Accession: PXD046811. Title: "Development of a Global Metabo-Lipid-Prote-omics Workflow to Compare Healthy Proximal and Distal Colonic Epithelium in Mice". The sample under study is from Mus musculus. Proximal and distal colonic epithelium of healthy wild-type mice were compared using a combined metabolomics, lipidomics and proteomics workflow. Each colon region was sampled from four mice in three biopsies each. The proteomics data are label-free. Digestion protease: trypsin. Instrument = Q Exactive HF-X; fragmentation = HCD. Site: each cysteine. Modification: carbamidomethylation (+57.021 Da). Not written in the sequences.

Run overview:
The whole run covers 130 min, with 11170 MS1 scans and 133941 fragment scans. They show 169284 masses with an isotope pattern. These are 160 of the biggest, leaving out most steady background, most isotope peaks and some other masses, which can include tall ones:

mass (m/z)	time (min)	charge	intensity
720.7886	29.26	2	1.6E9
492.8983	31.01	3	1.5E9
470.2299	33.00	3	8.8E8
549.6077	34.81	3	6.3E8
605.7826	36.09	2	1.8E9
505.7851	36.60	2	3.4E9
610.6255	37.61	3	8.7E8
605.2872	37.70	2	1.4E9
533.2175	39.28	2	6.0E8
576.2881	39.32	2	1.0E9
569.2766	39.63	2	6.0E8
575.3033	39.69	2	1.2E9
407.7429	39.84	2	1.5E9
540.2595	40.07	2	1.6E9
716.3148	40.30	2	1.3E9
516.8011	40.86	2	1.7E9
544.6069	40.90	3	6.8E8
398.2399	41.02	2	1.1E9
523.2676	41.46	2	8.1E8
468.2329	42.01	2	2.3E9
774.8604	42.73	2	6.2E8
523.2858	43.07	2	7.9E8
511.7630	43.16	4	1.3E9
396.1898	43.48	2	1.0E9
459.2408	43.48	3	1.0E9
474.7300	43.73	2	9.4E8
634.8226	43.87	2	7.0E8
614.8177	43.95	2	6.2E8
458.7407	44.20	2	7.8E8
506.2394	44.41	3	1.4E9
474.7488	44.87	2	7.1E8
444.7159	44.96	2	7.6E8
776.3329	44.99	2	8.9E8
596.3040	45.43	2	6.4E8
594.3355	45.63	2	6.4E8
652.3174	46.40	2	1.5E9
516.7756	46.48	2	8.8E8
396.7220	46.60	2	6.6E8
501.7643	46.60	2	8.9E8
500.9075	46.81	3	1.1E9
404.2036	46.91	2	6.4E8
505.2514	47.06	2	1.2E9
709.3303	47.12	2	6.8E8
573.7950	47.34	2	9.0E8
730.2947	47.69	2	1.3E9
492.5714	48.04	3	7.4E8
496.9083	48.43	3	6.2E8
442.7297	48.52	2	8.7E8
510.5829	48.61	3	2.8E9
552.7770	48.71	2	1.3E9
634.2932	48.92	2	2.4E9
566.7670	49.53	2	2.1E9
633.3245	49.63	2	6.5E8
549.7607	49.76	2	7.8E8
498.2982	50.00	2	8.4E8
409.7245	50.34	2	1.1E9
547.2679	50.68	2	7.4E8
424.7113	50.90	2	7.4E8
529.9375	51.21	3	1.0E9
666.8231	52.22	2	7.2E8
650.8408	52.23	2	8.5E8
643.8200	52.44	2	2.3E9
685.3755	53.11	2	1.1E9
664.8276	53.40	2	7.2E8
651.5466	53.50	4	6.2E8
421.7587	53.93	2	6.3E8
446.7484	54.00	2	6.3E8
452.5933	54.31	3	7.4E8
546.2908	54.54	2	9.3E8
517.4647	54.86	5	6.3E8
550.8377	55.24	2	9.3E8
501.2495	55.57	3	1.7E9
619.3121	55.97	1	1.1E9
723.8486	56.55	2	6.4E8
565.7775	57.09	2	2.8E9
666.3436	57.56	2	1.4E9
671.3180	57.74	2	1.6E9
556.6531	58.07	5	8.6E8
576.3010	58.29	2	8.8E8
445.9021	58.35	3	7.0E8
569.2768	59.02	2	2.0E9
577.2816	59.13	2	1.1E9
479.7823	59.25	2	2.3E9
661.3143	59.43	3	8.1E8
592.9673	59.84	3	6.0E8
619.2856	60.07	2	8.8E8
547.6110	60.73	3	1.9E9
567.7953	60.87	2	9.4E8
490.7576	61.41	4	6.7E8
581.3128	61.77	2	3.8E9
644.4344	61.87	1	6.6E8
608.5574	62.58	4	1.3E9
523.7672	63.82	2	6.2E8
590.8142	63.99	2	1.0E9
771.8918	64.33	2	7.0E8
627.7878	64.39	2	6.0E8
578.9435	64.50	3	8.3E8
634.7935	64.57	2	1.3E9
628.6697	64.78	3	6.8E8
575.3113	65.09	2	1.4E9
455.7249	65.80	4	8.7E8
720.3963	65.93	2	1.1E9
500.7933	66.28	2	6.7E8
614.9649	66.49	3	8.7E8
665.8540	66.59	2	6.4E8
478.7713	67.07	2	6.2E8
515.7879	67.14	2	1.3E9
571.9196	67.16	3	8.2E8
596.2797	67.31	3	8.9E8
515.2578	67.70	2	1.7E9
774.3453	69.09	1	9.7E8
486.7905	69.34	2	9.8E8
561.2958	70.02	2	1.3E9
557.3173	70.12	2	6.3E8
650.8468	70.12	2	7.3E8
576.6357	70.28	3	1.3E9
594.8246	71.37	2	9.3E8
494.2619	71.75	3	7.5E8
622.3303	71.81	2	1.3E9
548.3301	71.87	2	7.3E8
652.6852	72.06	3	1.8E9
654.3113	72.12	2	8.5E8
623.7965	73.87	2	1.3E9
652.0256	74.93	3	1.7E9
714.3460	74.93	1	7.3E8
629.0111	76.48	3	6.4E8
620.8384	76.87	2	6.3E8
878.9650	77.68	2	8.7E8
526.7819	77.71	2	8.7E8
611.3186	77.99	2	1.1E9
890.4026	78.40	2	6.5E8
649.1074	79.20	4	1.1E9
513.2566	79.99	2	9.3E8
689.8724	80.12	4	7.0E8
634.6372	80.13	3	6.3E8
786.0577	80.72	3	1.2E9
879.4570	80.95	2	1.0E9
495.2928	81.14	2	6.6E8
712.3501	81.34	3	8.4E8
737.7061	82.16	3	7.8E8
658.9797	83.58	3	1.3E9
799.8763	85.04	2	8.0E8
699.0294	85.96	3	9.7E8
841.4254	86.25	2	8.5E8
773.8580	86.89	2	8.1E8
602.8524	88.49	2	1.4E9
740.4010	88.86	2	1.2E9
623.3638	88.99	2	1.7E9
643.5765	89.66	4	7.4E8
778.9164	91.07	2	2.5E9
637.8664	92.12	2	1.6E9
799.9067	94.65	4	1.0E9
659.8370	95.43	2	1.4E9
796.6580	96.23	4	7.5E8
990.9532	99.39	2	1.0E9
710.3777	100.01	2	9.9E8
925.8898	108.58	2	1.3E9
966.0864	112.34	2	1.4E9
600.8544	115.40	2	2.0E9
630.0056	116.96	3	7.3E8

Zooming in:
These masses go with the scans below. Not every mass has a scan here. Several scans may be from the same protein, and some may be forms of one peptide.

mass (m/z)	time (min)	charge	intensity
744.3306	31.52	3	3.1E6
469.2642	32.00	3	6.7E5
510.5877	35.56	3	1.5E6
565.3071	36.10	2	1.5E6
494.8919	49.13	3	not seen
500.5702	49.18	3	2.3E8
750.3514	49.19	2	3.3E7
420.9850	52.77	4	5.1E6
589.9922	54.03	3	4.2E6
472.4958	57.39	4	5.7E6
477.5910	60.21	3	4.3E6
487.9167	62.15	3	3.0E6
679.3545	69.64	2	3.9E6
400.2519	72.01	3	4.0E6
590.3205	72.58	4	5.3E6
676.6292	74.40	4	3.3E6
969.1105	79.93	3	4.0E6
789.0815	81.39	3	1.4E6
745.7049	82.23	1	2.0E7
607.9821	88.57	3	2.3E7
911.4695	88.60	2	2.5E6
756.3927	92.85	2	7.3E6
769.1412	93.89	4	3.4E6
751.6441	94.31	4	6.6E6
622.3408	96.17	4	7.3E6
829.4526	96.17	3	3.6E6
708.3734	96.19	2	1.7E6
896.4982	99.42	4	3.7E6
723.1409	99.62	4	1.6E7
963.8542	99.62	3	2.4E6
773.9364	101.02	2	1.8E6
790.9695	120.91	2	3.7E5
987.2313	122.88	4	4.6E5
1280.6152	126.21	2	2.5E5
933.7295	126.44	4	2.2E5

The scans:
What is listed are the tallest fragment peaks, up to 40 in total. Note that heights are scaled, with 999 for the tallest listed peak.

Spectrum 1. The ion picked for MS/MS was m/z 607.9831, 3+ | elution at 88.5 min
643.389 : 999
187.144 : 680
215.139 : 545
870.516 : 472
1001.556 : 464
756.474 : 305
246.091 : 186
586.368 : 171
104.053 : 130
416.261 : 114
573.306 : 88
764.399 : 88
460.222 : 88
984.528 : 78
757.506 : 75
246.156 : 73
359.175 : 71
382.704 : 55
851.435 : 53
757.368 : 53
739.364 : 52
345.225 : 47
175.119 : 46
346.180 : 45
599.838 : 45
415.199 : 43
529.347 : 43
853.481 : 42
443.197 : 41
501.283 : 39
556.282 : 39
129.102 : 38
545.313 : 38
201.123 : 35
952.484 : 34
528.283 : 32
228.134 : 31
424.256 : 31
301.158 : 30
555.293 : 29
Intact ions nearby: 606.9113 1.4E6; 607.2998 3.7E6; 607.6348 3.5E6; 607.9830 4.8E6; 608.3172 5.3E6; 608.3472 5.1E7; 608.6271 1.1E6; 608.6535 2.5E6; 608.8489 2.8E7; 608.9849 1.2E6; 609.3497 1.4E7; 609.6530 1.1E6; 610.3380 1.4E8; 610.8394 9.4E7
Best candidate: EGVKDIDITSPEFMIK - 0.90
Ion assignments: 104.053 is imm M, 129.102 is y1-H2O+, 382.704 is y6++, 739.364 is b7-H2O+, 757.368 is b7+, 764.399 is y6+, 851.435 is y7+, 952.484 is y8+
Further peaks fit a co-eluting peptide: TLMNLGGLAVAR/2 at m/z 608.35, with 175.119 is y1+, 215.139 is b2+, 246.156 is y2+, 345.225 is y3+, 346.180 is b3+, 416.261 is y4+, 460.222 is b4+, 529.347 is y5+, 573.306 is b5+, 586.368 is y6+, 643.389 is y7+, 756.474 is y8+, 870.516 is y9+, 1001.556 is y10+

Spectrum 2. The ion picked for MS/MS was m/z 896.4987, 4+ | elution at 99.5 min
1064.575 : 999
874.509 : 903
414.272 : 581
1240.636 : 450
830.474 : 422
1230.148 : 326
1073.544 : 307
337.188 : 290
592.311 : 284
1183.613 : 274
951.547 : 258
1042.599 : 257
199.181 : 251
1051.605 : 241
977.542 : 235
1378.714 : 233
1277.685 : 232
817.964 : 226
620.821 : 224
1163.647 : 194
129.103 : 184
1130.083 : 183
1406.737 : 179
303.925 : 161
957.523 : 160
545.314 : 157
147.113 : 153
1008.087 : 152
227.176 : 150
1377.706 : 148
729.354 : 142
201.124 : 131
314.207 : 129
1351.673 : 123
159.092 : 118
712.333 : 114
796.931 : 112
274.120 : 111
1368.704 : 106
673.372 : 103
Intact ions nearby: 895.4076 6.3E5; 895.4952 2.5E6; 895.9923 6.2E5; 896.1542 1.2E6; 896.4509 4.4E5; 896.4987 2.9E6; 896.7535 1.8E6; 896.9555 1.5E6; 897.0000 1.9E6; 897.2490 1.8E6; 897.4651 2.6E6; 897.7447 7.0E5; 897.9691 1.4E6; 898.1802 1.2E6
Best candidate: VKGSLGAAGELKGPAIGGALPGISIQGPEGNLQMPGIK - 0.90
Ion assignments: 129.103 is y1-H2O+, 147.113 is y1+, 201.124 is internal-SL, 314.207 is internal-ISI, 337.188 is y6++, 414.272 is y4+, 545.314 is y5+, 592.311 is y11++, 620.821 is y12++, 673.372 is y6+, 817.964 is b19++, 874.509 is b20++, 951.547 is b22++, 957.523 is y9+, 1008.087 is b23++, 1042.599 is b24-H2O++, 1051.605 is b24++, 1183.613 is y11+, 1240.636 is y12+, 1351.673 is y13-NH3+, 1368.704 is y13+

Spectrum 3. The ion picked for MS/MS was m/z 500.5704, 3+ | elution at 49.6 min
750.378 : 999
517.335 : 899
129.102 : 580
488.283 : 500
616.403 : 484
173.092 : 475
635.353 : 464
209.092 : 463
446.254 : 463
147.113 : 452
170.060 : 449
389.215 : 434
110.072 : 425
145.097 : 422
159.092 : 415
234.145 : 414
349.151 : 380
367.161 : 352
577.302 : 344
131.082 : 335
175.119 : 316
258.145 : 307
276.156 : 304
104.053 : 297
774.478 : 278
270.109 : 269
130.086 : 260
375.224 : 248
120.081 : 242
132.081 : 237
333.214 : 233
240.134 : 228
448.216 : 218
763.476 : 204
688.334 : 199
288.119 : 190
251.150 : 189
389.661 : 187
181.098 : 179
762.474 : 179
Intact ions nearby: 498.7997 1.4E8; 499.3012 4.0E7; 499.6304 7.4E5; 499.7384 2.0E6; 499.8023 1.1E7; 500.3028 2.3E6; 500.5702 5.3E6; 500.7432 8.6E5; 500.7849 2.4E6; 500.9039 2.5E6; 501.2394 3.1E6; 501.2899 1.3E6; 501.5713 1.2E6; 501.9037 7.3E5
Best candidate: WLHNEDQMAVEK - 0.90
Ion assignments: 104.053 is imm M, 110.072 is imm H, 129.102 is y1-H2O+, 130.086 is y1-NH3+, 147.113 is y1+, 159.092 is imm W, 258.145 is y2-H2O+, 276.156 is y2+, 375.224 is y3+, 389.661 is b6-NH3++, 577.302 is y5+, 688.334 is y6-NH3+

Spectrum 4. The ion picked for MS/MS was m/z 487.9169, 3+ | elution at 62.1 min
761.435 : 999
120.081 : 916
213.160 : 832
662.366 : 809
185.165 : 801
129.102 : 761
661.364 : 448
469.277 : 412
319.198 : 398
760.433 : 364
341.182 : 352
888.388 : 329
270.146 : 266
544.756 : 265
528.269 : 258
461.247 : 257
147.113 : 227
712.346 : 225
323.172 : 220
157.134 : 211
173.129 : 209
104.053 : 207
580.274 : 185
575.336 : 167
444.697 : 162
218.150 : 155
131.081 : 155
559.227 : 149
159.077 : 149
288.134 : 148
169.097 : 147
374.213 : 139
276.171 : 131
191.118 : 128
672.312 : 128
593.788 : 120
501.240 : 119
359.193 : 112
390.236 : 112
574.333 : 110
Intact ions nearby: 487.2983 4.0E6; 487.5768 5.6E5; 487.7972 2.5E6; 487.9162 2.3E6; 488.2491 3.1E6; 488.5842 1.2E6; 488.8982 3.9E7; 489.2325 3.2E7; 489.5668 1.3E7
Best candidate: FKMPSMNIQTHK - 0.90
Ion assignments: 104.053 is imm M, 120.081 is imm F, 129.102 is y1-H2O+, 147.113 is y1+, 276.171 is b2+, 528.269 is y9++, 593.788 is y10++
Further peaks fit a co-eluting peptide: VLVSLSAAGR/2 at m/z 486.80, with 213.160 is b2+, 374.213 is y4+, 461.247 is y5+, 574.333 is y6+, 661.364 is y7+, 760.433 is y8+

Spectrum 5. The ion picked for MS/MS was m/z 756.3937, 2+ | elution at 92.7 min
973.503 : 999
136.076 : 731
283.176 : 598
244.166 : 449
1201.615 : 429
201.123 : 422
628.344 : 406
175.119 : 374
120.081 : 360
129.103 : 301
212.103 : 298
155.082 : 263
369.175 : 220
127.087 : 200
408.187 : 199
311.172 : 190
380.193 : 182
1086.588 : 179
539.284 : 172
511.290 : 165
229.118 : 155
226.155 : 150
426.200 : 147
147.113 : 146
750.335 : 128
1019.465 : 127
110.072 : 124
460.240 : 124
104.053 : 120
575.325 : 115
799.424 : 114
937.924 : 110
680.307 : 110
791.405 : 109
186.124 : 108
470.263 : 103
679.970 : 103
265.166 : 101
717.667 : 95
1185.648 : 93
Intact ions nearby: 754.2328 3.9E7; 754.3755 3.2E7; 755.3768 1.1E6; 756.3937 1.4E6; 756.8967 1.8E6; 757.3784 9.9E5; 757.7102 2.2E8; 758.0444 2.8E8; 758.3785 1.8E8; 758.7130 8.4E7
Best candidate: GPGVDLPSVDLSMPK - 0.99
Ion assignments: 104.053 is imm M, 127.087 is a2+, 129.103 is y1-H2O+, 147.113 is y1+, 155.082 is b2+, 201.123 is internal-LS, 212.103 is b3+, 226.155 is y2-H2O+, 229.118 is internal-DL, 244.166 is y2+, 283.176 is a4+, 311.172 is b4+, 369.175 is internal-PGVD, 408.187 is b5-H2O+, 426.200 is b5+, 511.290 is a6+, 539.284 is b6+, 575.325 is y5+, 973.503 is y9+, 1086.588 is y10+, 1201.615 is y11+

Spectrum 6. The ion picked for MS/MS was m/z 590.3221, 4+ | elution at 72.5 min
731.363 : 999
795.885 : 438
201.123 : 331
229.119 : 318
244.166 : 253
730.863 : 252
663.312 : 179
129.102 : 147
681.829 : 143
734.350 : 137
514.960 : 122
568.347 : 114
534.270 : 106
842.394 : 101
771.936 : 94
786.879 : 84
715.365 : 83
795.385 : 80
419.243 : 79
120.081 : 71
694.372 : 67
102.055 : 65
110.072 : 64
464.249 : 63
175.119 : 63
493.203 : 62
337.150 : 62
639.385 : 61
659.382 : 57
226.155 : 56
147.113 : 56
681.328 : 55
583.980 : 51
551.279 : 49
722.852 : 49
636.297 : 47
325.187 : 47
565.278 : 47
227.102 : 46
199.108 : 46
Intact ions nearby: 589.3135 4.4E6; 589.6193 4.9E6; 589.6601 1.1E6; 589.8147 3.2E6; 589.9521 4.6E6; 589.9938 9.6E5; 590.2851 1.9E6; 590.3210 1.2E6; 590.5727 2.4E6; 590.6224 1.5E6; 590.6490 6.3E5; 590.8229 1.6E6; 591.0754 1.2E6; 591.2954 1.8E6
Best candidate: GSKVDIDTPQVDVHGPDLKIPK - 0.60; anything else - 0.40
Ion assignments: 110.072 is imm H, 129.102 is y1-H2O+, 147.113 is y1+, 226.155 is y2-H2O+, 244.166 is y2+, 514.960 is y14+++, 659.382 is y12++, 715.365 is b7+, 771.936 is y14++

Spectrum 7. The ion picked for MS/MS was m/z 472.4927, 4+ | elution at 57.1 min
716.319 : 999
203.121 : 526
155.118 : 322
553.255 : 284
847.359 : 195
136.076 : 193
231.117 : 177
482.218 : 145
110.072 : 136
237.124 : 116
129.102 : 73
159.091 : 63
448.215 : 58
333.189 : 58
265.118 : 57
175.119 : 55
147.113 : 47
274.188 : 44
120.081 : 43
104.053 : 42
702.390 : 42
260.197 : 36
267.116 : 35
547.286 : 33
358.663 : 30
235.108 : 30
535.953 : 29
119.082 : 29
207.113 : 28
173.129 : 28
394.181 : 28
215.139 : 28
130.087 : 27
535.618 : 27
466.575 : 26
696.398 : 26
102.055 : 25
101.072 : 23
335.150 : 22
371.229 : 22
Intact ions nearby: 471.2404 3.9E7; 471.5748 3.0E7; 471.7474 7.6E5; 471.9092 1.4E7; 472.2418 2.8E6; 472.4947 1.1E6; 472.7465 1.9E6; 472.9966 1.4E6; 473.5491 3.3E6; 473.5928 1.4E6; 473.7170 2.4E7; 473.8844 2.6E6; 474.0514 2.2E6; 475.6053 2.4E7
Best candidate: TYEEGLKHEANNLQLK - 0.60; anything else - 0.40
Ion assignments: 101.072 is imm Q, 102.055 is imm E, 110.072 is imm H, 129.102 is y1-H2O+, 130.087 is y1-NH3+, 136.076 is imm Y, 147.113 is y1+, 237.124 is a2+, 260.197 is y2+, 265.118 is b2+, 371.229 is y3-NH3+

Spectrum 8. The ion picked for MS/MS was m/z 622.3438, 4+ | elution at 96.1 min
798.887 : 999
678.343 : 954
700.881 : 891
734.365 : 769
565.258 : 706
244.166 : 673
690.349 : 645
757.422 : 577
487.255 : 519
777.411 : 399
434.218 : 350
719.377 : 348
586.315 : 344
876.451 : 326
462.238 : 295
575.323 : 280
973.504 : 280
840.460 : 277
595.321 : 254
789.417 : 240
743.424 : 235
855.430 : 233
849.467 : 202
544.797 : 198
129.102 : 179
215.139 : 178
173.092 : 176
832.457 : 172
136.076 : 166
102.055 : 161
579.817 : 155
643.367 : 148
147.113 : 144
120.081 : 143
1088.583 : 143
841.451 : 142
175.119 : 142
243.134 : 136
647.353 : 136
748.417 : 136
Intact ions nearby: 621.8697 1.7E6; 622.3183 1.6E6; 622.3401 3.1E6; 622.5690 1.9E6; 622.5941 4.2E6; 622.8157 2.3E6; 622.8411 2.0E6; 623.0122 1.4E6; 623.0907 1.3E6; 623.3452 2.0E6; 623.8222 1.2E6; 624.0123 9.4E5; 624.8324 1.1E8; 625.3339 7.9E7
Against scan 5, the neutral mass is about 974.57 Da heavier. Recurring here: scan 5's y1+, y2+, y5+ and y9+.
Best candidate: LEGPHLSLKGPGVDLPSVDLSMPK - 0.90
Ion assignments: 102.055 is imm E, 129.102 is y1-H2O+, 147.113 is y1+, 215.139 is a2+, 243.134 is b2+, 244.166 is y2+, 462.238 is y4+, 487.255 is y9++, 575.323 is y5+, 643.367 is b13++, 647.353 is b6+, 690.349 is y6+, 700.881 is b14++, 748.417 is b15-H2O++, 757.422 is b15++, 789.417 is y7+, 840.460 is b17-H2O++, 849.467 is b17++, 876.451 is y8+, 973.504 is y9+
Further peaks fit a co-eluting peptide: RIPIHNEDITYDELVLMMQR/4 at m/z 622.32, with 175.119 is y1+, 434.218 is y3+, 565.258 is y4+, 678.343 is y5+, 777.411 is y6+, 1088.583 is b9+

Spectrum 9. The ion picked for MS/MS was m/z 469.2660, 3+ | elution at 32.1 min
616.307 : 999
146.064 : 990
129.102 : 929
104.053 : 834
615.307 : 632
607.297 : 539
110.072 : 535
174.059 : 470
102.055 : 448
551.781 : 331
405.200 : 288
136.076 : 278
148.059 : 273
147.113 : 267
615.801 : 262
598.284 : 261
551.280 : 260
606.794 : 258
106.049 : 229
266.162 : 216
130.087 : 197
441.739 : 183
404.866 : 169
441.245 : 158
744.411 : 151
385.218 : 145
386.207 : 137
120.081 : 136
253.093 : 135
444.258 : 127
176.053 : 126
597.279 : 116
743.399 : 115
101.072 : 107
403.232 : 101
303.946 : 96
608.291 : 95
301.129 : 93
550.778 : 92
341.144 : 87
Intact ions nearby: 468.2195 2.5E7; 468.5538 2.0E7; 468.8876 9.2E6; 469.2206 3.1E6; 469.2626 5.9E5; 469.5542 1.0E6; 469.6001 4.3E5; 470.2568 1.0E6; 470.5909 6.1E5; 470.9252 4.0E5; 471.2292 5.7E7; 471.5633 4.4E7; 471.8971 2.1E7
Best candidate: KGPEPKPEVPATR - 0.60; anything else - 0.40
Ion assignments: 102.055 is imm E, 385.218 is y7++, 444.258 is y4+

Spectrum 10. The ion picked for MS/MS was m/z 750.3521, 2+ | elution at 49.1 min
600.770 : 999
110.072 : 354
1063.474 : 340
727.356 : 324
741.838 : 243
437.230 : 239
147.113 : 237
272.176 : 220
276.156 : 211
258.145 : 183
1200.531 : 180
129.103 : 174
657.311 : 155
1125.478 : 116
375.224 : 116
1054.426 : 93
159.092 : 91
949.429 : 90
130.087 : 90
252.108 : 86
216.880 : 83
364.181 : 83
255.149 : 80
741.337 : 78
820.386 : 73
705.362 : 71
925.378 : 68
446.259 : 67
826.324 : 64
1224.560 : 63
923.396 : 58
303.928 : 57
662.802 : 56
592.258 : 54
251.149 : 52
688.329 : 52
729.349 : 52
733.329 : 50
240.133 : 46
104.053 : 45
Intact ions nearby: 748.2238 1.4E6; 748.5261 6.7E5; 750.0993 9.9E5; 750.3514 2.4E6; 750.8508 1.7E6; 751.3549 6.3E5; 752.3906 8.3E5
The same neutral mass as scan 3, in a different charge state and at about the same time. The peaks in common include scan 3's y1+, y2+ and y3+.
Best candidate: WLHNEDQMAVEK - 0.99
Ion assignments: 104.053 is imm M, 110.072 is imm H, 129.103 is y1-H2O+, 130.087 is y1-NH3+, 147.113 is y1+, 159.092 is imm W, 251.149 is internal-LH, 252.108 is internal-HN, 258.145 is y2-H2O+, 272.176 is a2+, 276.156 is y2+, 375.224 is y3+, 437.230 is b3+, 446.259 is y4+, 592.258 is y10-NH3++, 600.770 is y10++, 657.311 is y11++, 688.329 is y6-NH3+, 705.362 is y6+, 741.838 is precursor-NH3++, 820.386 is y7+, 923.396 is b7+, 949.429 is y8+, 1063.474 is y9+, 1125.478 is b9+, 1200.531 is y10+

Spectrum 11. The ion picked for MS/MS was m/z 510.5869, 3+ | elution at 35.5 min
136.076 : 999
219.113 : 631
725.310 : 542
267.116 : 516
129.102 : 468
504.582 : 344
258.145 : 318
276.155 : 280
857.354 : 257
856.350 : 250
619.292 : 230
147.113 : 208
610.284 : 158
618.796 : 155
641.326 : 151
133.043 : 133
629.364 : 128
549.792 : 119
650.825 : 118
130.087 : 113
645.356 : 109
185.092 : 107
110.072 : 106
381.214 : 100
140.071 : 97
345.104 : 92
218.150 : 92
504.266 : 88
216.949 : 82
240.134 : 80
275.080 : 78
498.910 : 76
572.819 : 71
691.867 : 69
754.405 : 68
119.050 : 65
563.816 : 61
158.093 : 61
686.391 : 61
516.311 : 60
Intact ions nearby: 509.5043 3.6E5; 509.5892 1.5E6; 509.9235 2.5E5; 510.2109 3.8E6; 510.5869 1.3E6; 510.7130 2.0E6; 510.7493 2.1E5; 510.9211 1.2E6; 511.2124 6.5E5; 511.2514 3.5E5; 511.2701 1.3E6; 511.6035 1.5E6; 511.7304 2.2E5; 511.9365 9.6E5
Best candidate: QTSDSEKIHLDEK - 0.99
Ion assignments: 110.072 is imm H, 129.102 is y1-H2O+, 130.087 is y1-NH3+, 147.113 is y1+, 258.145 is y2-H2O+, 276.155 is y2+, 504.266 is y4+, 504.582 is precursor-H2O+++, 549.792 is y9++, 618.796 is b11-H2O++, 619.292 is b11-NH3++, 641.326 is y5+, 650.825 is y11++, 754.405 is y6+

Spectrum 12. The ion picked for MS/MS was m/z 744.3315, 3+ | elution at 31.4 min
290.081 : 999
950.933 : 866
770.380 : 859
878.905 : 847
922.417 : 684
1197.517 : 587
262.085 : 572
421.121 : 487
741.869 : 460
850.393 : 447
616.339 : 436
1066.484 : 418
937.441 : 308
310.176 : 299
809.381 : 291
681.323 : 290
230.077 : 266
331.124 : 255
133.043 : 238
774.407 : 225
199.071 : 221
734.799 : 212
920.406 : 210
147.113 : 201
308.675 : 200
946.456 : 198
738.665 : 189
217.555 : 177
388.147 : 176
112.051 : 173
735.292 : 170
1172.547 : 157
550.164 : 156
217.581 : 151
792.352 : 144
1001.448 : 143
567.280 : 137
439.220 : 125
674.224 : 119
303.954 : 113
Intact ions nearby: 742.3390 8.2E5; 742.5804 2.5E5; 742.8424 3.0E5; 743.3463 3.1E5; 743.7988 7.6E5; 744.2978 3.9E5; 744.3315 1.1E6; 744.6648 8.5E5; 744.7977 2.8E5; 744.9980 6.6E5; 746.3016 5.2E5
Best candidate: GGDTGSGCGPGRPEGDSAPAATTR - 0.90
Ion assignments: 133.043 is imm C(cam), 230.077 is b3+, 308.675 is y6++, 331.124 is b4+, 388.147 is b5+, 616.339 is y6+, 674.224 is b8-H2O+, 738.665 is precursor-NH3+++, 741.869 is y15++, 770.380 is y16++, 774.407 is y8+, 850.393 is y17++, 878.905 is y18++, 922.417 is y19++, 946.456 is y10+, 950.933 is y20++, 1001.448 is y21++, 1172.547 is y12+

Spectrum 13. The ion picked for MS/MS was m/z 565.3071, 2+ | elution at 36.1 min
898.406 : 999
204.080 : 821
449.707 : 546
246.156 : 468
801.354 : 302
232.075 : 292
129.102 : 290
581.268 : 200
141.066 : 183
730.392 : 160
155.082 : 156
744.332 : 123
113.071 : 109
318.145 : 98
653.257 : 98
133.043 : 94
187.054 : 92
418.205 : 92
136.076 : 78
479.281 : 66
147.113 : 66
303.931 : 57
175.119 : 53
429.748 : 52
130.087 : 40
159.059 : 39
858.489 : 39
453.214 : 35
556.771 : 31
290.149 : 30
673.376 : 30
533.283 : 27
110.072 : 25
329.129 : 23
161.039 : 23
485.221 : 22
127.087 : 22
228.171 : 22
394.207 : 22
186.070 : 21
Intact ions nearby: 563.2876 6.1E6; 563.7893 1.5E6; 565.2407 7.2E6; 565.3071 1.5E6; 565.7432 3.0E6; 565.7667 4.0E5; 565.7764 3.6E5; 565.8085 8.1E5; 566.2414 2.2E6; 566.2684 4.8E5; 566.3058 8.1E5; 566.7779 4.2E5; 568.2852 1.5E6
Best candidate: GDVKGPQMAVK - 0.90
Ion assignments: 129.102 is y1-H2O+, 130.087 is y1-NH3+, 147.113 is y1+, 228.171 is y2-H2O+, 429.748 is y8++, 479.281 is y9++, 673.376 is y6+, 730.392 is y7+, 858.489 is y8+
Further peaks fit a co-eluting peptide: CAPGYYGDAR/2 at m/z 565.24, with 175.119 is y1+, 232.075 is b2+, 246.156 is y2+, 329.129 is b3+, 418.205 is y4+, 581.268 is y5+, 744.332 is y6+, 801.354 is y7+, 898.406 is y8+

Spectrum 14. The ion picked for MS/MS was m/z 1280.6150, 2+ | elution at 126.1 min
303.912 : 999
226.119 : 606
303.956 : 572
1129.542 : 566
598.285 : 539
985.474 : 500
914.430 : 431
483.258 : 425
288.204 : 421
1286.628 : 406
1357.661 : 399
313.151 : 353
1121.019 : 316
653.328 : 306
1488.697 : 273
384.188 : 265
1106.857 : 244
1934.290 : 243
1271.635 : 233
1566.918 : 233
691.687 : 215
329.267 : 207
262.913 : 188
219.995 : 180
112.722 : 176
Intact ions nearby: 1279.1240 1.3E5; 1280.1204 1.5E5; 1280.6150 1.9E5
Best candidate: GMIPQSAVDTAMASTLANFYSDLR via the M+1 peak - 0.90
Ion assignments: 288.204 is y2+, 313.151 is internal-PQS, 384.188 is internal-PQSA, 598.285 is internal-PQSAVD, 653.328 is y5+, 914.430 is y7+, 985.474 is y8+, 1121.019 is y21-NH3++, 1129.542 is y21++, 1286.628 is y11+, 1357.661 is y12+, 1488.697 is y13+

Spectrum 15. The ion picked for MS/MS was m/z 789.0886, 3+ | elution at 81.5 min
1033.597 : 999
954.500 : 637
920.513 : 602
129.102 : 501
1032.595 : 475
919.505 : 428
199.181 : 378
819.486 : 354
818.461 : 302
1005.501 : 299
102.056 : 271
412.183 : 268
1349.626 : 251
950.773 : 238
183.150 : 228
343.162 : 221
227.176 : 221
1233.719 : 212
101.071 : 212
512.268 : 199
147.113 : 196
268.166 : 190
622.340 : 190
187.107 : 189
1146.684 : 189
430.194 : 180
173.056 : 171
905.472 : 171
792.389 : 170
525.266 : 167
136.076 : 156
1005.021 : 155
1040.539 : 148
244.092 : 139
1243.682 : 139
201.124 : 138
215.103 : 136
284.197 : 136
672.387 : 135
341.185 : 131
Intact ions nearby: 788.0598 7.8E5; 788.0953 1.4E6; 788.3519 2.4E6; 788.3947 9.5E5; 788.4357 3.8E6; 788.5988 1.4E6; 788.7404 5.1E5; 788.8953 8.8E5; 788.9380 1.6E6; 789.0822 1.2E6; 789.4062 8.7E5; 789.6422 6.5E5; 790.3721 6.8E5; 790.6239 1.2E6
Best candidate: VSVATPDVSLEASEGAVKLPHMK - 0.90
Ion assignments: 102.056 is imm E, 129.102 is y1-H2O+, 147.113 is y1+, 187.107 is b2+, 268.166 is b3-H2O+, 512.268 is y4+, 954.500 is y18++, 1005.021 is y19++, 1040.539 is y20++
Further peaks fit a co-eluting peptide: VDQSILTGESVSVIK/2 at m/z 787.94, with 215.103 is b2+, 343.162 is b3+, 430.194 is b4+, 818.461 is y8+, 919.505 is y9+, 1032.595 is y10+

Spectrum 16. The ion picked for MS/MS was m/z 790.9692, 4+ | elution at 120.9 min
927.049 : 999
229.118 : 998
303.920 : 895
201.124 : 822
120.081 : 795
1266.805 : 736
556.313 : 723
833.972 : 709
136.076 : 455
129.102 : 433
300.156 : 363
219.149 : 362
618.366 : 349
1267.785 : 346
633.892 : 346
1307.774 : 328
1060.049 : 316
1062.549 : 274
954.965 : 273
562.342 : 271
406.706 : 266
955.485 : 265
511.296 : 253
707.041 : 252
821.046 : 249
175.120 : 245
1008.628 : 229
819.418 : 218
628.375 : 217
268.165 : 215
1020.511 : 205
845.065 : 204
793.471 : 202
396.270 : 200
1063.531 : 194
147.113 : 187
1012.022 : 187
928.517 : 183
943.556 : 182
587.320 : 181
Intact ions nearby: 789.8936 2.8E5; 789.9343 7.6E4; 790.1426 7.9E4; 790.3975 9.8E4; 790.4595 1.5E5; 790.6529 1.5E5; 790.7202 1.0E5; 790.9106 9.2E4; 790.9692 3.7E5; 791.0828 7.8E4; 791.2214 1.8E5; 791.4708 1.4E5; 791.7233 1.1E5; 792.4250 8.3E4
Best candidate: DLAPTGIRVVTIAPGLFATPLLTTLPEKVR via the M+1 peak - 0.90
Ion assignments: 120.081 is imm F, 175.120 is y1+, 201.124 is a2+, 229.118 is b2+, 268.165 is internal-PGL, 300.156 is b3+, 587.320 is internal-PGLFAT, 618.366 is y17+++, 628.375 is y5+, 633.892 is y11++, 793.471 is y14++, 927.049 is y17++, 943.556 is y8+, 1307.774 is b13+

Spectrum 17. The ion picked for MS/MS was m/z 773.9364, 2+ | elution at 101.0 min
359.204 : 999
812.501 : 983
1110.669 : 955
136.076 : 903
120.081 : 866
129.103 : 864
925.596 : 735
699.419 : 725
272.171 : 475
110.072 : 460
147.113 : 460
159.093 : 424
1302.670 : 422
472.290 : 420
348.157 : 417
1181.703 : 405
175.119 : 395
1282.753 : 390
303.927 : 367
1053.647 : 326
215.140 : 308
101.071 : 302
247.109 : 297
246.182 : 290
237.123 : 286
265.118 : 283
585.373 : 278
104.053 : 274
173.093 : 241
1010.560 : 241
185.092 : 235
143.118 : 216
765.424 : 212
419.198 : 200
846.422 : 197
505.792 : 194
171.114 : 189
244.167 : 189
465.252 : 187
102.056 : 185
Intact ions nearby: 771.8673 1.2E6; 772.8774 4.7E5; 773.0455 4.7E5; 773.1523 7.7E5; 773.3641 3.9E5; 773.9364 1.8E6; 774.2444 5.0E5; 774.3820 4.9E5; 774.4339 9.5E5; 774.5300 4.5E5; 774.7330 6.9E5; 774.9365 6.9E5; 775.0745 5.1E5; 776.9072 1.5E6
Best candidate: YTTAGQLLNIISPR - 0.99
Ion assignments: 101.071 is imm Q, 136.076 is imm Y, 173.093 is internal-TA, 175.119 is y1+, 185.092 is internal-SP, 237.123 is a2+, 247.109 is b2-H2O+, 265.118 is b2+, 272.171 is y2+, 348.157 is b3-H2O+, 359.204 is y3+, 419.198 is b4-H2O+, 472.290 is y4+, 585.373 is y5+, 699.419 is y6+, 765.424 is precursor-NH3++, 812.501 is y7+, 925.596 is y8+, 1053.647 is y9+, 1110.669 is y10+, 1181.703 is y11+, 1282.753 is y12+

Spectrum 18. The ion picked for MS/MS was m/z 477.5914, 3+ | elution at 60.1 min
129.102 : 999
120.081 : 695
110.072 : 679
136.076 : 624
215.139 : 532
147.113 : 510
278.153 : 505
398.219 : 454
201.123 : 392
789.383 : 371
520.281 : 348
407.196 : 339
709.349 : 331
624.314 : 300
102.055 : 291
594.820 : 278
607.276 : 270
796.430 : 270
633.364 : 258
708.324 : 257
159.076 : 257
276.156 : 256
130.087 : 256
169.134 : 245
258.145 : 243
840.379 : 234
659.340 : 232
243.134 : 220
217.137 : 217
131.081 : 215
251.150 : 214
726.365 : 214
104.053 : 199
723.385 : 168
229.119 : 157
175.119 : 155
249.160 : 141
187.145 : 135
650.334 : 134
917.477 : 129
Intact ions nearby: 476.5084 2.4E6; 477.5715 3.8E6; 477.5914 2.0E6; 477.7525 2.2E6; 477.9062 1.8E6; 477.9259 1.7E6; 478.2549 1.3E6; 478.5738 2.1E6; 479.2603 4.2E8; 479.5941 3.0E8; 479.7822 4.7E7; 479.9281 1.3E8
Best candidate: IEGTLKGPEIDMK - 0.99
Ion assignments: 102.055 is imm E, 104.053 is imm M, 129.102 is y1-H2O+, 130.087 is y1-NH3+, 147.113 is y1+, 215.139 is a2+, 243.134 is b2+, 278.153 is y2+, 594.820 is y11++, 650.334 is y12-H2O++, 659.340 is y12++, 789.383 is y7+, 917.477 is y8+
Further peaks fit a co-eluting peptide: FLHPEVTEAMEK/3 at m/z 477.57, with 276.156 is y2+, 398.219 is b3+, 407.196 is y3+, 607.276 is y5+, 624.314 is b5+, 708.324 is y6+, 723.385 is b6+

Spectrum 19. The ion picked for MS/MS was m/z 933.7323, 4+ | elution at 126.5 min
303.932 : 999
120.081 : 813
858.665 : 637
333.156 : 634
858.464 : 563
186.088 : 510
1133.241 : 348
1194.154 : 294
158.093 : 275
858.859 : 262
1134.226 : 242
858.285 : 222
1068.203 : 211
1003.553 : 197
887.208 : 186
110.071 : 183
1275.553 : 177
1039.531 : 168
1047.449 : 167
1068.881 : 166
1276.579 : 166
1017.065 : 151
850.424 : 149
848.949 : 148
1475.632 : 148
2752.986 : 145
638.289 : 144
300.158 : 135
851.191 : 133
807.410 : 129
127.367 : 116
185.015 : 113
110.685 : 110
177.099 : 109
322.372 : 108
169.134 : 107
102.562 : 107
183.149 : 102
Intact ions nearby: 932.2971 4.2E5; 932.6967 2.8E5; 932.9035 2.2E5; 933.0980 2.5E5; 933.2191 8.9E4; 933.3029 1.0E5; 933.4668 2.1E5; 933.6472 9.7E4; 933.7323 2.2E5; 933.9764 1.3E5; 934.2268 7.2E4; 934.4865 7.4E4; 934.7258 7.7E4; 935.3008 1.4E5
Best candidate: NAFPVSGQLYTTHLLSLDALLTVIDSTESHCQAK via the M+2 peak - 0.60; anything else - 0.40
Ion assignments: 110.071 is imm H, 120.081 is imm F, 158.093 is a2+, 186.088 is b2+, 300.158 is internal-LDA, 333.156 is b3+, 638.289 is y11++, 1047.449 is y9+, 1133.241 is y31+++, 1275.553 is y11+

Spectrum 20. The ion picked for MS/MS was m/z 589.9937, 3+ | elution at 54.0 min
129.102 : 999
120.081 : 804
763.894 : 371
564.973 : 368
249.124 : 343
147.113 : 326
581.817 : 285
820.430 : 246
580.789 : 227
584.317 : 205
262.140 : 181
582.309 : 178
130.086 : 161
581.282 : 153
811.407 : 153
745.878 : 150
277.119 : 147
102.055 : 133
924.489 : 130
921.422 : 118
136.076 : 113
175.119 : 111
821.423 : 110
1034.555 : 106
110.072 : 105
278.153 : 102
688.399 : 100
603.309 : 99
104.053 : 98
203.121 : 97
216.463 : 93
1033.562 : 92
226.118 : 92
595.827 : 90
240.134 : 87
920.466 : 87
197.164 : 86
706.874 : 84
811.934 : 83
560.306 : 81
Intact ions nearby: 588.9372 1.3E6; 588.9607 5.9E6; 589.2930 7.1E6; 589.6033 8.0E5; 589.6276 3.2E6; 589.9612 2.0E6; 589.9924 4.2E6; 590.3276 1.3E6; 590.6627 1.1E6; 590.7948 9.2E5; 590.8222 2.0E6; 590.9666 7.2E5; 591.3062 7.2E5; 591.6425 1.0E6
Best candidate: KLGGPQEEQIKNAIDK - 0.90
Ion assignments: 102.055 is imm E, 129.102 is y1-H2O+, 130.086 is y1-NH3+, 147.113 is y1+, 262.140 is y2+, 560.306 is y5+, 584.317 is precursor-NH3+++, 595.827 is b11-H2O++, 688.399 is y6+, 706.874 is y12++, 763.894 is y14++, 820.430 is y15++, 821.423 is b8-H2O+

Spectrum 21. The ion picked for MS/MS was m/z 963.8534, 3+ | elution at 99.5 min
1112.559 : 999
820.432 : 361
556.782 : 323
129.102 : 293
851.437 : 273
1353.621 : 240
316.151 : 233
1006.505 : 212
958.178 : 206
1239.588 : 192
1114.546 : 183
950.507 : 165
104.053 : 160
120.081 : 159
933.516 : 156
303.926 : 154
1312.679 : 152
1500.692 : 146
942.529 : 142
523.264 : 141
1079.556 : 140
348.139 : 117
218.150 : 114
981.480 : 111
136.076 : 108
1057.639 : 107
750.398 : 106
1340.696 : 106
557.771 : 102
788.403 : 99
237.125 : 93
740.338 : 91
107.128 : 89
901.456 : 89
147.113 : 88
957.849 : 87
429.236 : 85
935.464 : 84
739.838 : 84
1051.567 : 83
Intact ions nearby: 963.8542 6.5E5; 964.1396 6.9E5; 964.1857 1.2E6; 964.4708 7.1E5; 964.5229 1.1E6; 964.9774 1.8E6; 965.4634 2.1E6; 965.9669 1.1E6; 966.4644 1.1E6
Best candidate: KLGESCIFAPANVTSEKEIQAALTLAK - 0.90
Ion assignments: 120.081 is imm F, 129.102 is y1-H2O+, 147.113 is y1+, 218.150 is y2+, 788.403 is b7+, 933.516 is y18-H2O++, 935.464 is b8+, 942.529 is y18++, 957.849 is precursor-H2O+++, 958.178 is precursor-NH3+++, 981.480 is b18++, 1006.505 is b9+, 1051.567 is y20++, 1057.639 is y10+

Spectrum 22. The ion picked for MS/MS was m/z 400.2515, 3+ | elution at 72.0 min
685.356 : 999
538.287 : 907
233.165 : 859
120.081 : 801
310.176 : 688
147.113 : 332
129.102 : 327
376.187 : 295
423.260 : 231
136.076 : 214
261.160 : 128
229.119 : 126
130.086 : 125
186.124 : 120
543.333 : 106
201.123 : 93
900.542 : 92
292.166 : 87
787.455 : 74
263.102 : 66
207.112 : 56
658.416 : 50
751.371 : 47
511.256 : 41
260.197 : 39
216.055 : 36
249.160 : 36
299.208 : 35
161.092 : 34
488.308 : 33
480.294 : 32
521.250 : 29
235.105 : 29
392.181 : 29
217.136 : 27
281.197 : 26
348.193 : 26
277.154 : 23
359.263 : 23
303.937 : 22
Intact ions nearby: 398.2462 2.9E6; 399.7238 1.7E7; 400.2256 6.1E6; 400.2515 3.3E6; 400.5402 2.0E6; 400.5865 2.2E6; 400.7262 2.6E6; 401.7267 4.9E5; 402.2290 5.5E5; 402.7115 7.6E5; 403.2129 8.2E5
Best candidate: IGKIEGLEVLK - 0.90
Ion assignments: 129.102 is y1-H2O+, 130.086 is y1-NH3+, 147.113 is y1+, 260.197 is y2+, 281.197 is b3-H2O+, 299.208 is b3+, 359.263 is y3+, 488.308 is y4+, 543.333 is y10++, 658.416 is y6+, 787.455 is y7+, 900.542 is y8+

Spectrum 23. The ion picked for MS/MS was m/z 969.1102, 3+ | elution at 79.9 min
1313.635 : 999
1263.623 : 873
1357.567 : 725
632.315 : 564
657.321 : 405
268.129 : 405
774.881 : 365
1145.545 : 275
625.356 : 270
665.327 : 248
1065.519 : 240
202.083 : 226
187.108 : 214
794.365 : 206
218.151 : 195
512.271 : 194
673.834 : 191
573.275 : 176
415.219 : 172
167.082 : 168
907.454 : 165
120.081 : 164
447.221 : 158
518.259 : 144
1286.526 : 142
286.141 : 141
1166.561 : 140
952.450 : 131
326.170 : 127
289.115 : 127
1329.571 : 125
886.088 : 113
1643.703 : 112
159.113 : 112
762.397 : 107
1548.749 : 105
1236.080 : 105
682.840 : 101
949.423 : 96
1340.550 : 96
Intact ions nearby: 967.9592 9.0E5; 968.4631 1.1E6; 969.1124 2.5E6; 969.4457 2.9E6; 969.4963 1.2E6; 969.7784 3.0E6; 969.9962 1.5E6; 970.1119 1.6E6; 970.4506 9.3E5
Best candidate: SNSFSDEREFSAPSTPTGTLEFAGGDAK - 0.99
Ion assignments: 120.081 is imm F, 202.083 is b2+, 218.151 is y2+, 268.129 is internal-PST-H2O, 286.141 is internal-PST, 289.115 is b3+, 447.221 is y5+, 518.259 is y6+, 632.315 is y13++, 665.327 is y7+, 673.834 is y14-H2O++, 682.840 is y14++, 774.881 is y16++, 794.365 is y8+, 907.454 is y9+, 949.423 is b18++, 1065.519 is y11+, 1166.561 is y12+, 1263.623 is y13+, 1286.526 is b11+, 1329.571 is a12+, 1340.550 is b12-NH3+, 1357.567 is b12+, 1548.749 is y16+
Further peaks fit a co-eluting peptide: SVIDPIPAPVGDSNVDSGAK/2 at m/z 969.49, with 187.108 is b2+, 415.219 is b4+, 512.271 is b5+, 625.356 is b6+, 1145.545 is y12+, 1313.635 is y14+

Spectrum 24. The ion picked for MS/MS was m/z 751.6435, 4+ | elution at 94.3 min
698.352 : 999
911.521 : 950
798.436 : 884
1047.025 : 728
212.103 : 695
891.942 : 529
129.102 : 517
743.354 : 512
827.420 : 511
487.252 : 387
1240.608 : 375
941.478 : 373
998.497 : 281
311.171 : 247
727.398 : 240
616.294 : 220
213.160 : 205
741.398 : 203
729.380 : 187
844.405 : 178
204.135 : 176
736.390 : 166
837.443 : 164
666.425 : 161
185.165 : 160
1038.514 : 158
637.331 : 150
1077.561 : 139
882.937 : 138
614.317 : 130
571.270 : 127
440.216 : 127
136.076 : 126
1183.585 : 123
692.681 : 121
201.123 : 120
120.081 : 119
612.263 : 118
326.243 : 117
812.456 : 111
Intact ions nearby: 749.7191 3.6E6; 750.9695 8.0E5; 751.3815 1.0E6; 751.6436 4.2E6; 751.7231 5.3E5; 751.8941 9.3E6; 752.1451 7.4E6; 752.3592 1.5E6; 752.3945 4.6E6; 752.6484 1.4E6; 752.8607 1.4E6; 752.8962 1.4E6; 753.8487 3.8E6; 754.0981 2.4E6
Best candidate: VKGDVDLALPNVEGDLKGPEIDIEGPEGK - 0.99
Ion assignments: 129.102 is y1-H2O+, 204.135 is y2+, 212.103 is internal-PN, 311.171 is internal-PNV, 440.216 is internal-PNVE, 487.252 is y5+, 612.263 is internal-PNVEGD, 614.317 is b6+, 616.294 is y6+, 698.352 is y20+++, 727.398 is b7+, 729.380 is y7+, 741.398 is y14++, 798.436 is b8+, 827.420 is y16++, 844.405 is y8+, 882.937 is y17-H2O++, 891.942 is y17++, 911.521 is b9+, 941.478 is y18++, 998.497 is y19++, 1038.514 is y20-NH3++, 1047.025 is y20++, 1183.585 is y11+, 1240.608 is y12+

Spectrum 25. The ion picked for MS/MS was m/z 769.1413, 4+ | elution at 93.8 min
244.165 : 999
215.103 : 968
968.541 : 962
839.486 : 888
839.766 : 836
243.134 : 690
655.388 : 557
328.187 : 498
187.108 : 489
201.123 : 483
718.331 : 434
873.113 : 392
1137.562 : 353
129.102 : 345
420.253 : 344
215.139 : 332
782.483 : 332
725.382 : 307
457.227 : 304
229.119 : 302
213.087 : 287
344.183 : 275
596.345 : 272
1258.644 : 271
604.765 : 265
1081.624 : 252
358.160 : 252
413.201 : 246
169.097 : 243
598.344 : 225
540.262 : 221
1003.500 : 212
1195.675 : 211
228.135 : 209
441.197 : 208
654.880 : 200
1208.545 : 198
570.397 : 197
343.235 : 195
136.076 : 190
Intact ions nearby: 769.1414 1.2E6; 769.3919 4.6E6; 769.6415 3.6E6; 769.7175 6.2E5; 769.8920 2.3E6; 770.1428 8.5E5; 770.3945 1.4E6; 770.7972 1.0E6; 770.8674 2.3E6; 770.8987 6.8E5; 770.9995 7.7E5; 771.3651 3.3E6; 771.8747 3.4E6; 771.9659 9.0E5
Best candidate: VDLETPSLDVHMESPDINIEGPDVKVPK - 0.90
Ion assignments: 129.102 is y1-H2O+, 187.108 is a2+, 201.123 is internal-SL, 213.087 is internal-PD, 215.103 is b2+, 215.139 is internal-LE-CO, 228.135 is internal-IN, 229.119 is internal-DL, 243.134 is internal-LE, 244.165 is y2+, 328.187 is b3+, 343.235 is y3+, 344.183 is internal-LET, 358.160 is internal-DLE, 413.201 is internal-PSLD, 420.253 is y8++, 457.227 is b4+, 540.262 is b5-H2O+, 570.397 is y5+, 598.344 is y11++, 654.880 is y12++, 782.483 is y7+, 873.113 is y24+++, 968.541 is y9+, 1081.624 is y10+, 1195.675 is y11+, 1258.644 is y23++

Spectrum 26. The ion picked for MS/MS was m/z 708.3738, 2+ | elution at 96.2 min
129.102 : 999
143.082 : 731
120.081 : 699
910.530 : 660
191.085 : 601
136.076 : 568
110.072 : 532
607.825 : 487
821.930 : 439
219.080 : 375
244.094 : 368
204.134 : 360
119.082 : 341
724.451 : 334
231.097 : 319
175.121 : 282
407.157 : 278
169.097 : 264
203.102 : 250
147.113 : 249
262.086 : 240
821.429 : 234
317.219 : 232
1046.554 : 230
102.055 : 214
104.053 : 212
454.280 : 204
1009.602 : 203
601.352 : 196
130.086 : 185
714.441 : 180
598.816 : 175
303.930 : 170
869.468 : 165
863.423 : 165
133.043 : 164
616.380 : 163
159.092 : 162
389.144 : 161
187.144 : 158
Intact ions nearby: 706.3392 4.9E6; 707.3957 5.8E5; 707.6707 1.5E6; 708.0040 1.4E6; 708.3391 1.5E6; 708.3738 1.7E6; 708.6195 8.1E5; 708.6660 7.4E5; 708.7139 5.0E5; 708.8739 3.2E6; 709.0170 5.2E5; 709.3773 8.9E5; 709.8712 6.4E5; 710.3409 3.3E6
Best candidate: ENYVWSVLLHR - 0.99
Ion assignments: 102.055 is a1+, 110.072 is imm H, 136.076 is imm Y, 159.092 is imm W, 175.121 is y1+, 244.094 is b2+, 389.144 is b3-H2O+, 407.157 is b3+, 724.451 is y6+, 910.530 is y7+, 1009.602 is y8+

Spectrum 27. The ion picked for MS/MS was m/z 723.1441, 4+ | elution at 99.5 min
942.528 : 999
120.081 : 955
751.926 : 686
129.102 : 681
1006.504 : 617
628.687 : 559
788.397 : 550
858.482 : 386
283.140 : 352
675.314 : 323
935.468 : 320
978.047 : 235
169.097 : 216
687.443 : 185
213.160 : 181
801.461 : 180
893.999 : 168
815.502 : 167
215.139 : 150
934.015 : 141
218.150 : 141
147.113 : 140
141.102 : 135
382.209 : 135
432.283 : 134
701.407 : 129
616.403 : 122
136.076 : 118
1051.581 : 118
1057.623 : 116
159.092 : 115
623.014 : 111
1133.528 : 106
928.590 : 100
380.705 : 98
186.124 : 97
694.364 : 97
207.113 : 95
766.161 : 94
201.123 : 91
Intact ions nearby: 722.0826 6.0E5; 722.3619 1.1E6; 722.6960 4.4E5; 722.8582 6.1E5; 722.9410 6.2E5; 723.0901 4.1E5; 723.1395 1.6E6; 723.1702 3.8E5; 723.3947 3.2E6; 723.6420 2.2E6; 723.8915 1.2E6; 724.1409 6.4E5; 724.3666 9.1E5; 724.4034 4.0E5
Same neutral mass as scan 21, at another charge and at about the same time. Shared peaks include scan 21's b7+, b8+, b9+, y1+, y2+, y10+, y18++ and y20++.
Best candidate: KLGESCIFAPANVTSEKEIQAALTLAK - 0.99
Ion assignments: 120.081 is imm F, 129.102 is y1-H2O+, 141.102 is b3-H2O++, 147.113 is y1+, 169.097 is internal-AP, 201.123 is y2-NH3+, 215.139 is internal-LT, 218.150 is y2+, 283.140 is internal-PAN, 382.209 is internal-PANV, 432.283 is y4+, 616.403 is y6+, 628.687 is y18+++, 675.314 is b6+, 687.443 is y7+, 694.364 is b13++, 701.407 is y13++, 751.926 is y14++, 788.397 is b7+, 801.461 is y15++, 815.502 is y8+, 858.482 is y16++, 893.999 is y17++, 928.590 is y9+, 934.015 is y18-NH3++, 935.468 is b8+, 942.528 is y18++, 978.047 is y19++, 1006.504 is b9+, 1051.581 is y20++, 1057.623 is y10+

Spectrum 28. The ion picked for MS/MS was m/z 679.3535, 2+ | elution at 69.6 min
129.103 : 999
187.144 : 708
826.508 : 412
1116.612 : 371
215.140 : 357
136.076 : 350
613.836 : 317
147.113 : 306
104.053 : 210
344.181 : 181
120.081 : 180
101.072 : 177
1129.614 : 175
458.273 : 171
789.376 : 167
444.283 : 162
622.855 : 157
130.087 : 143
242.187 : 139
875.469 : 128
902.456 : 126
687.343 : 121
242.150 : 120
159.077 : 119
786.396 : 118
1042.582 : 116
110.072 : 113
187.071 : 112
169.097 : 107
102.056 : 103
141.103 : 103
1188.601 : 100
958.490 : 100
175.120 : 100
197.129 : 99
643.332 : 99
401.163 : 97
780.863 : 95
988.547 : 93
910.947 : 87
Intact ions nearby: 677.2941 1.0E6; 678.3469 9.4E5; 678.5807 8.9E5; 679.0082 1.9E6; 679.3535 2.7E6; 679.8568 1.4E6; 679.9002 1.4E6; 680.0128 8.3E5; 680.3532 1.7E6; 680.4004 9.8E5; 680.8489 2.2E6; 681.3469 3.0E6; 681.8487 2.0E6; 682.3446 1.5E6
Best candidate: MPSSEPELIQVK - 0.90
Ion assignments: 101.072 is imm Q, 102.056 is imm E, 104.053 is imm M, 129.103 is y1-H2O+, 130.087 is y1-NH3+, 147.113 is y1+, 613.836 is y11++, 826.508 is y7+, 1042.582 is y9+, 1129.614 is y10+

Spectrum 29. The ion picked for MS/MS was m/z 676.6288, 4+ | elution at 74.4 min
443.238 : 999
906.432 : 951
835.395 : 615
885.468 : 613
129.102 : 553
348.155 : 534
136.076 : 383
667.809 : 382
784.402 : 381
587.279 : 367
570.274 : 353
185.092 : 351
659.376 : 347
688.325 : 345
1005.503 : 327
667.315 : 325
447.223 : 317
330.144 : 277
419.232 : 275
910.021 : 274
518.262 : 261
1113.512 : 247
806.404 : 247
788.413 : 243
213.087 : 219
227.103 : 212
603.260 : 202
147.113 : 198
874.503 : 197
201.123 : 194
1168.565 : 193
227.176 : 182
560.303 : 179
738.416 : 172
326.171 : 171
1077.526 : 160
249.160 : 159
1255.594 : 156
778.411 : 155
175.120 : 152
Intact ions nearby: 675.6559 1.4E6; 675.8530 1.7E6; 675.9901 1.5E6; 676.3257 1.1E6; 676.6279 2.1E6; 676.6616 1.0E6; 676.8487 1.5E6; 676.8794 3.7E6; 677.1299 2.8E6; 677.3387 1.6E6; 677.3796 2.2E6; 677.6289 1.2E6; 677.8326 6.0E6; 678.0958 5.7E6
Best candidate: LKKPDVDITAPKVDINAPEVEVQGK - 0.90
Ion assignments: 129.102 is y1-H2O+, 147.113 is y1+, 326.171 is internal-PEV, 443.238 is y8++, 560.303 is y5+, 659.376 is y6+, 788.413 is y7+, 874.503 is b16++, 885.468 is y8+, 910.021 is b17++

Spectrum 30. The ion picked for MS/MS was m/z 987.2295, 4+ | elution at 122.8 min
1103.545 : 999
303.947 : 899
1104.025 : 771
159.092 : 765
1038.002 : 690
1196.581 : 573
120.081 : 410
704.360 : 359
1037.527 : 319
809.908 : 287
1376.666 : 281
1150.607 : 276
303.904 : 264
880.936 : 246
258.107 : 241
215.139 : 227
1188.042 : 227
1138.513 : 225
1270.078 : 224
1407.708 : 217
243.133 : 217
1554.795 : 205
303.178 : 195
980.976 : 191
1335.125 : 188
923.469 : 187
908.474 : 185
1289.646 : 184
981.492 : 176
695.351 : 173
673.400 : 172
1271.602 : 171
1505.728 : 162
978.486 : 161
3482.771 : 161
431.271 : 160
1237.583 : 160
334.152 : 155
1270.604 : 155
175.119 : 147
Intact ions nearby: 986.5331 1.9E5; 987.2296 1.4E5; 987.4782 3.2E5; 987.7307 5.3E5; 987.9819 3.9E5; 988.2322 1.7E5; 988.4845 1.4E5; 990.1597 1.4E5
Best candidate: IENISHLTELQEFWMNDNLLESWSDLDELKGAR - 0.99
Ion assignments: 120.081 is imm F, 159.092 is imm W, 175.119 is y1+, 215.139 is a2+, 243.133 is b2+, 258.107 is internal-QE, 303.178 is y3+, 334.152 is internal-FW, 431.271 is y4+, 673.400 is y6+, 695.351 is b12-H2O++, 704.360 is b12++, 809.908 is y14++, 908.474 is b8+, 923.469 is y16++, 980.976 is y17++, 1037.527 is b9+, 1038.002 is y18++, 1150.607 is b10+, 1188.042 is y20-NH3++, 1196.581 is y20++, 1270.078 is y21++, 1289.646 is y11+, 1376.666 is y12+, 1407.708 is b12+, 1505.728 is y13+, 1554.795 is b13+

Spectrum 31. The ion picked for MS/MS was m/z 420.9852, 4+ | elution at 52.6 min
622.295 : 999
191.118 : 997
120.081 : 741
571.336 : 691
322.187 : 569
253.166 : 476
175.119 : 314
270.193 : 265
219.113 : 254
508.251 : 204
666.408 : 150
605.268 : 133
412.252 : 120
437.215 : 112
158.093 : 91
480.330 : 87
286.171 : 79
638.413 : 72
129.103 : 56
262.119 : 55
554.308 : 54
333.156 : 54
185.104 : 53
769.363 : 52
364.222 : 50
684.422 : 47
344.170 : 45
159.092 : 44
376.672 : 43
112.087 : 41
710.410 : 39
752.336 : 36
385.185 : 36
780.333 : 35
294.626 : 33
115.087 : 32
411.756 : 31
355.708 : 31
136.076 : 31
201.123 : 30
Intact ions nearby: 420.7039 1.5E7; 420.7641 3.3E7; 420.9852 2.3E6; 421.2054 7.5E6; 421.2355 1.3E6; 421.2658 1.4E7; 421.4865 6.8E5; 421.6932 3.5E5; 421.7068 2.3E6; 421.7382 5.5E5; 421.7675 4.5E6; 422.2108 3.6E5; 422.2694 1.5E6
Best candidate: VEGDLKGPDIDIKGPK - 0.20; VEGDIKGPEVDIKGPK - 0.20; VEGDLKGPEVDIKGPK - 0.20; anything else - 0.40
Ion assignments, taking the likeliest candidate: 129.103 is y1-H2O+, 201.123 is a2+, 412.252 is y4-NH3+
Further peaks fit a co-eluting peptide: AFNADFR/2 at m/z 420.70, with 175.119 is y1+, 219.113 is b2+, 322.187 is y2+, 333.156 is b3+, 437.215 is y3+, 508.251 is y4+, 622.295 is y5+, 769.363 is y6+

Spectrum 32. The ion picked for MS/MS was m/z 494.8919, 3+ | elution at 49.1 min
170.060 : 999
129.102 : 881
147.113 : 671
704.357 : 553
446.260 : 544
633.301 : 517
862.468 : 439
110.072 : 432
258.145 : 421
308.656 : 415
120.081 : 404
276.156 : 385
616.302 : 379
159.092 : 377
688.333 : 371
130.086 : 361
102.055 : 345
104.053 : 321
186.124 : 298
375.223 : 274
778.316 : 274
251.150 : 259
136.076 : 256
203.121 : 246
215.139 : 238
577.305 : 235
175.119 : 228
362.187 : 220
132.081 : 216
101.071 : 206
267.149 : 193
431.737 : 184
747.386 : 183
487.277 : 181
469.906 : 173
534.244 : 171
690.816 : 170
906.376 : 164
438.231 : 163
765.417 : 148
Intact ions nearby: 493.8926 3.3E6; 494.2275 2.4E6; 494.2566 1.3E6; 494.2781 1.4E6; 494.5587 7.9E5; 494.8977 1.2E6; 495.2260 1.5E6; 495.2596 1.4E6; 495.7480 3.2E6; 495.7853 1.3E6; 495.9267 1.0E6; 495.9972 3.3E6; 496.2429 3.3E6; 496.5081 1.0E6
Compared with scan 3, this peptide measures about 17.04 Da lighter. Shared peaks include scan 3's y1+, y2+, y3+ and y5+.
Best candidate: WLHN[Ammonia-loss]EDQMAVEK - 0.65; WLHNEDQ[Ammonia-loss]MAVEK - 0.05; anything else - 0.30
Ion assignments, taking the likeliest candidate: 101.071 is imm Q, 102.055 is imm E, 104.053 is imm M, 110.072 is imm H, 129.102 is y1-H2O+, 130.086 is y1-NH3+, 147.113 is y1+, 159.092 is imm W, 258.145 is y2-H2O+, 276.156 is y2+, 375.223 is y3+, 446.260 is y4+, 534.244 is b4+, 577.305 is y5+, 688.333 is y6-NH3+, 778.316 is b6+, 906.376 is b7+

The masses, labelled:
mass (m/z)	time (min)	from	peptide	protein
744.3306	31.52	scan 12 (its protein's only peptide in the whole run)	GGDTGSGCGPGRPEGDSAPAATTR	Vcf1 (rests on one peptide)
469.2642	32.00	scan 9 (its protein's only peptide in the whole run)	KGPEPKPEVPATR (uncertain)	Mast4, if the peptide is right (rests on one peptide)
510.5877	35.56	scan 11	QTSDSEKIHLDEK	Taldo1
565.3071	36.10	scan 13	GDVKGPQMAVK	Ahnak
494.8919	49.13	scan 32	WLHN[Ammonia-loss]EDQMAVEK (uncertain)	Taldo1, if the peptide is right
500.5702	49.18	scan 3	WLHNEDQMAVEK	Taldo1
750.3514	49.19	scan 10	WLHNEDQMAVEK	Taldo1
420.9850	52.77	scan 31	VEGDLKGPDIDIKGPK (only a guess)	-
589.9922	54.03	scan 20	KLGGPQEEQIKNAIDK	Taldo1
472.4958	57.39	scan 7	TYEEGLKHEANNLQLK (uncertain)	Stip1, if the peptide is right
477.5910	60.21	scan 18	IEGTLKGPEIDMK	Ahnak
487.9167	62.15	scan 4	FKMPSMNIQTHK	Ahnak
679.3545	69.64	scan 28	MPSSEPELIQVK	Slc1a5
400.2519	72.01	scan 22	IGKIEGLEVLK	Ppp1r7
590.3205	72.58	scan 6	GSKVDIDTPQVDVHGPDLKIPK (uncertain)	Ahnak, if the peptide is right
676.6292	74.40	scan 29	LKKPDVDITAPKVDINAPEVEVQGK	Ahnak
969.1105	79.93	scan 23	SNSFSDEREFSAPSTPTGTLEFAGGDAK	Ahnak
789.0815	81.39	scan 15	VSVATPDVSLEASEGAVKLPHMK	Ahnak
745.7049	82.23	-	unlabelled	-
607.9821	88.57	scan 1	EGVKDIDITSPEFMIK	Ahnak
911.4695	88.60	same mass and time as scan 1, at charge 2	EGVKDIDITSPEFMIK	Ahnak
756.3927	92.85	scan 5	GPGVDLPSVDLSMPK	Ahnak
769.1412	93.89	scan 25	VDLETPSLDVHMESPDINIEGPDVKVPK	Ahnak
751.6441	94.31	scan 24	VKGDVDLALPNVEGDLKGPEIDIEGPEGK	Ahnak
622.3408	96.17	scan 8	LEGPHLSLKGPGVDLPSVDLSMPK	Ahnak
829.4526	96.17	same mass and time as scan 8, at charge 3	LEGPHLSLKGPGVDLPSVDLSMPK	Ahnak
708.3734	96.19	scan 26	ENYVWSVLLHR	Gbf1
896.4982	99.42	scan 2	VKGSLGAAGELKGPAIGGALPGISIQGPEGNLQMPGIK	Ahnak
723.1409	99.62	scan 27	KLGESCIFAPANVTSEKEIQAALTLAK	Hsd17b10
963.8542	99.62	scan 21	KLGESCIFAPANVTSEKEIQAALTLAK	Hsd17b10
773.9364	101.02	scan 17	YTTAGQLLNIISPR	Stard4
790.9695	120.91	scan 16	DLAPTGIRVVTIAPGLFATPLLTTLPEKVR via the M+1 peak	Hsd17b10
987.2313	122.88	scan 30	IENISHLTELQEFWMNDNLLESWSDLDELKGAR	Ppp1r7
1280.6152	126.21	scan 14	GMIPQSAVDTAMASTLANFYSDLR via the M+1 peak	Stard4
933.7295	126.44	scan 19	NAFPVSGQLYTTHLLSLDALLTVIDSTESHCQAK via the M+2 peak (uncertain)	Gbf1, if the peptide is right

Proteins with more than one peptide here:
- Scans 1, 2, 4, 5, 8, 13, 15, 18, 23, 24, 25 and 29: 12 peptides of AHNAK nucleoprotein (Ahnak, E9Q616). These scans cover residues 169-184, 533-543, 1686-1697, 3101-3125, 4251-4279, 4652-4664, 4727-4754, 5053-5076, 5165-5187, 5241-5278 and 5553-5580 of its 5656 residues. Scan 6 may belong here too.
- Scans 3, 10, 11 and 20: 3 peptides of Transaldolase (Taldo1, Q93092). These scans cover residues 71-86, 280-292 and 296-307 of its 337 residues. Scan 32 may belong here too.
- Scans 14 and 17: 2 peptides of StAR-related lipid transfer protein 4 (Stard4, Q99JV5). These scans cover residues 117-130 and 195-218 of its 224 residues.
- Scans 16, 21 and 27: 2 peptides of 3-hydroxyacyl-CoA dehydrogenase type-2 (Hsd17b10, O08756). These scans cover residues 53-79 and 185-214 of its 261 residues.
- Scans 22 and 30: 2 peptides of Protein phosphatase 1 regulatory subunit 7 (Ppp1r7, Q3UM45). These scans cover residues 89-99 and 290-322 of its 361 residues.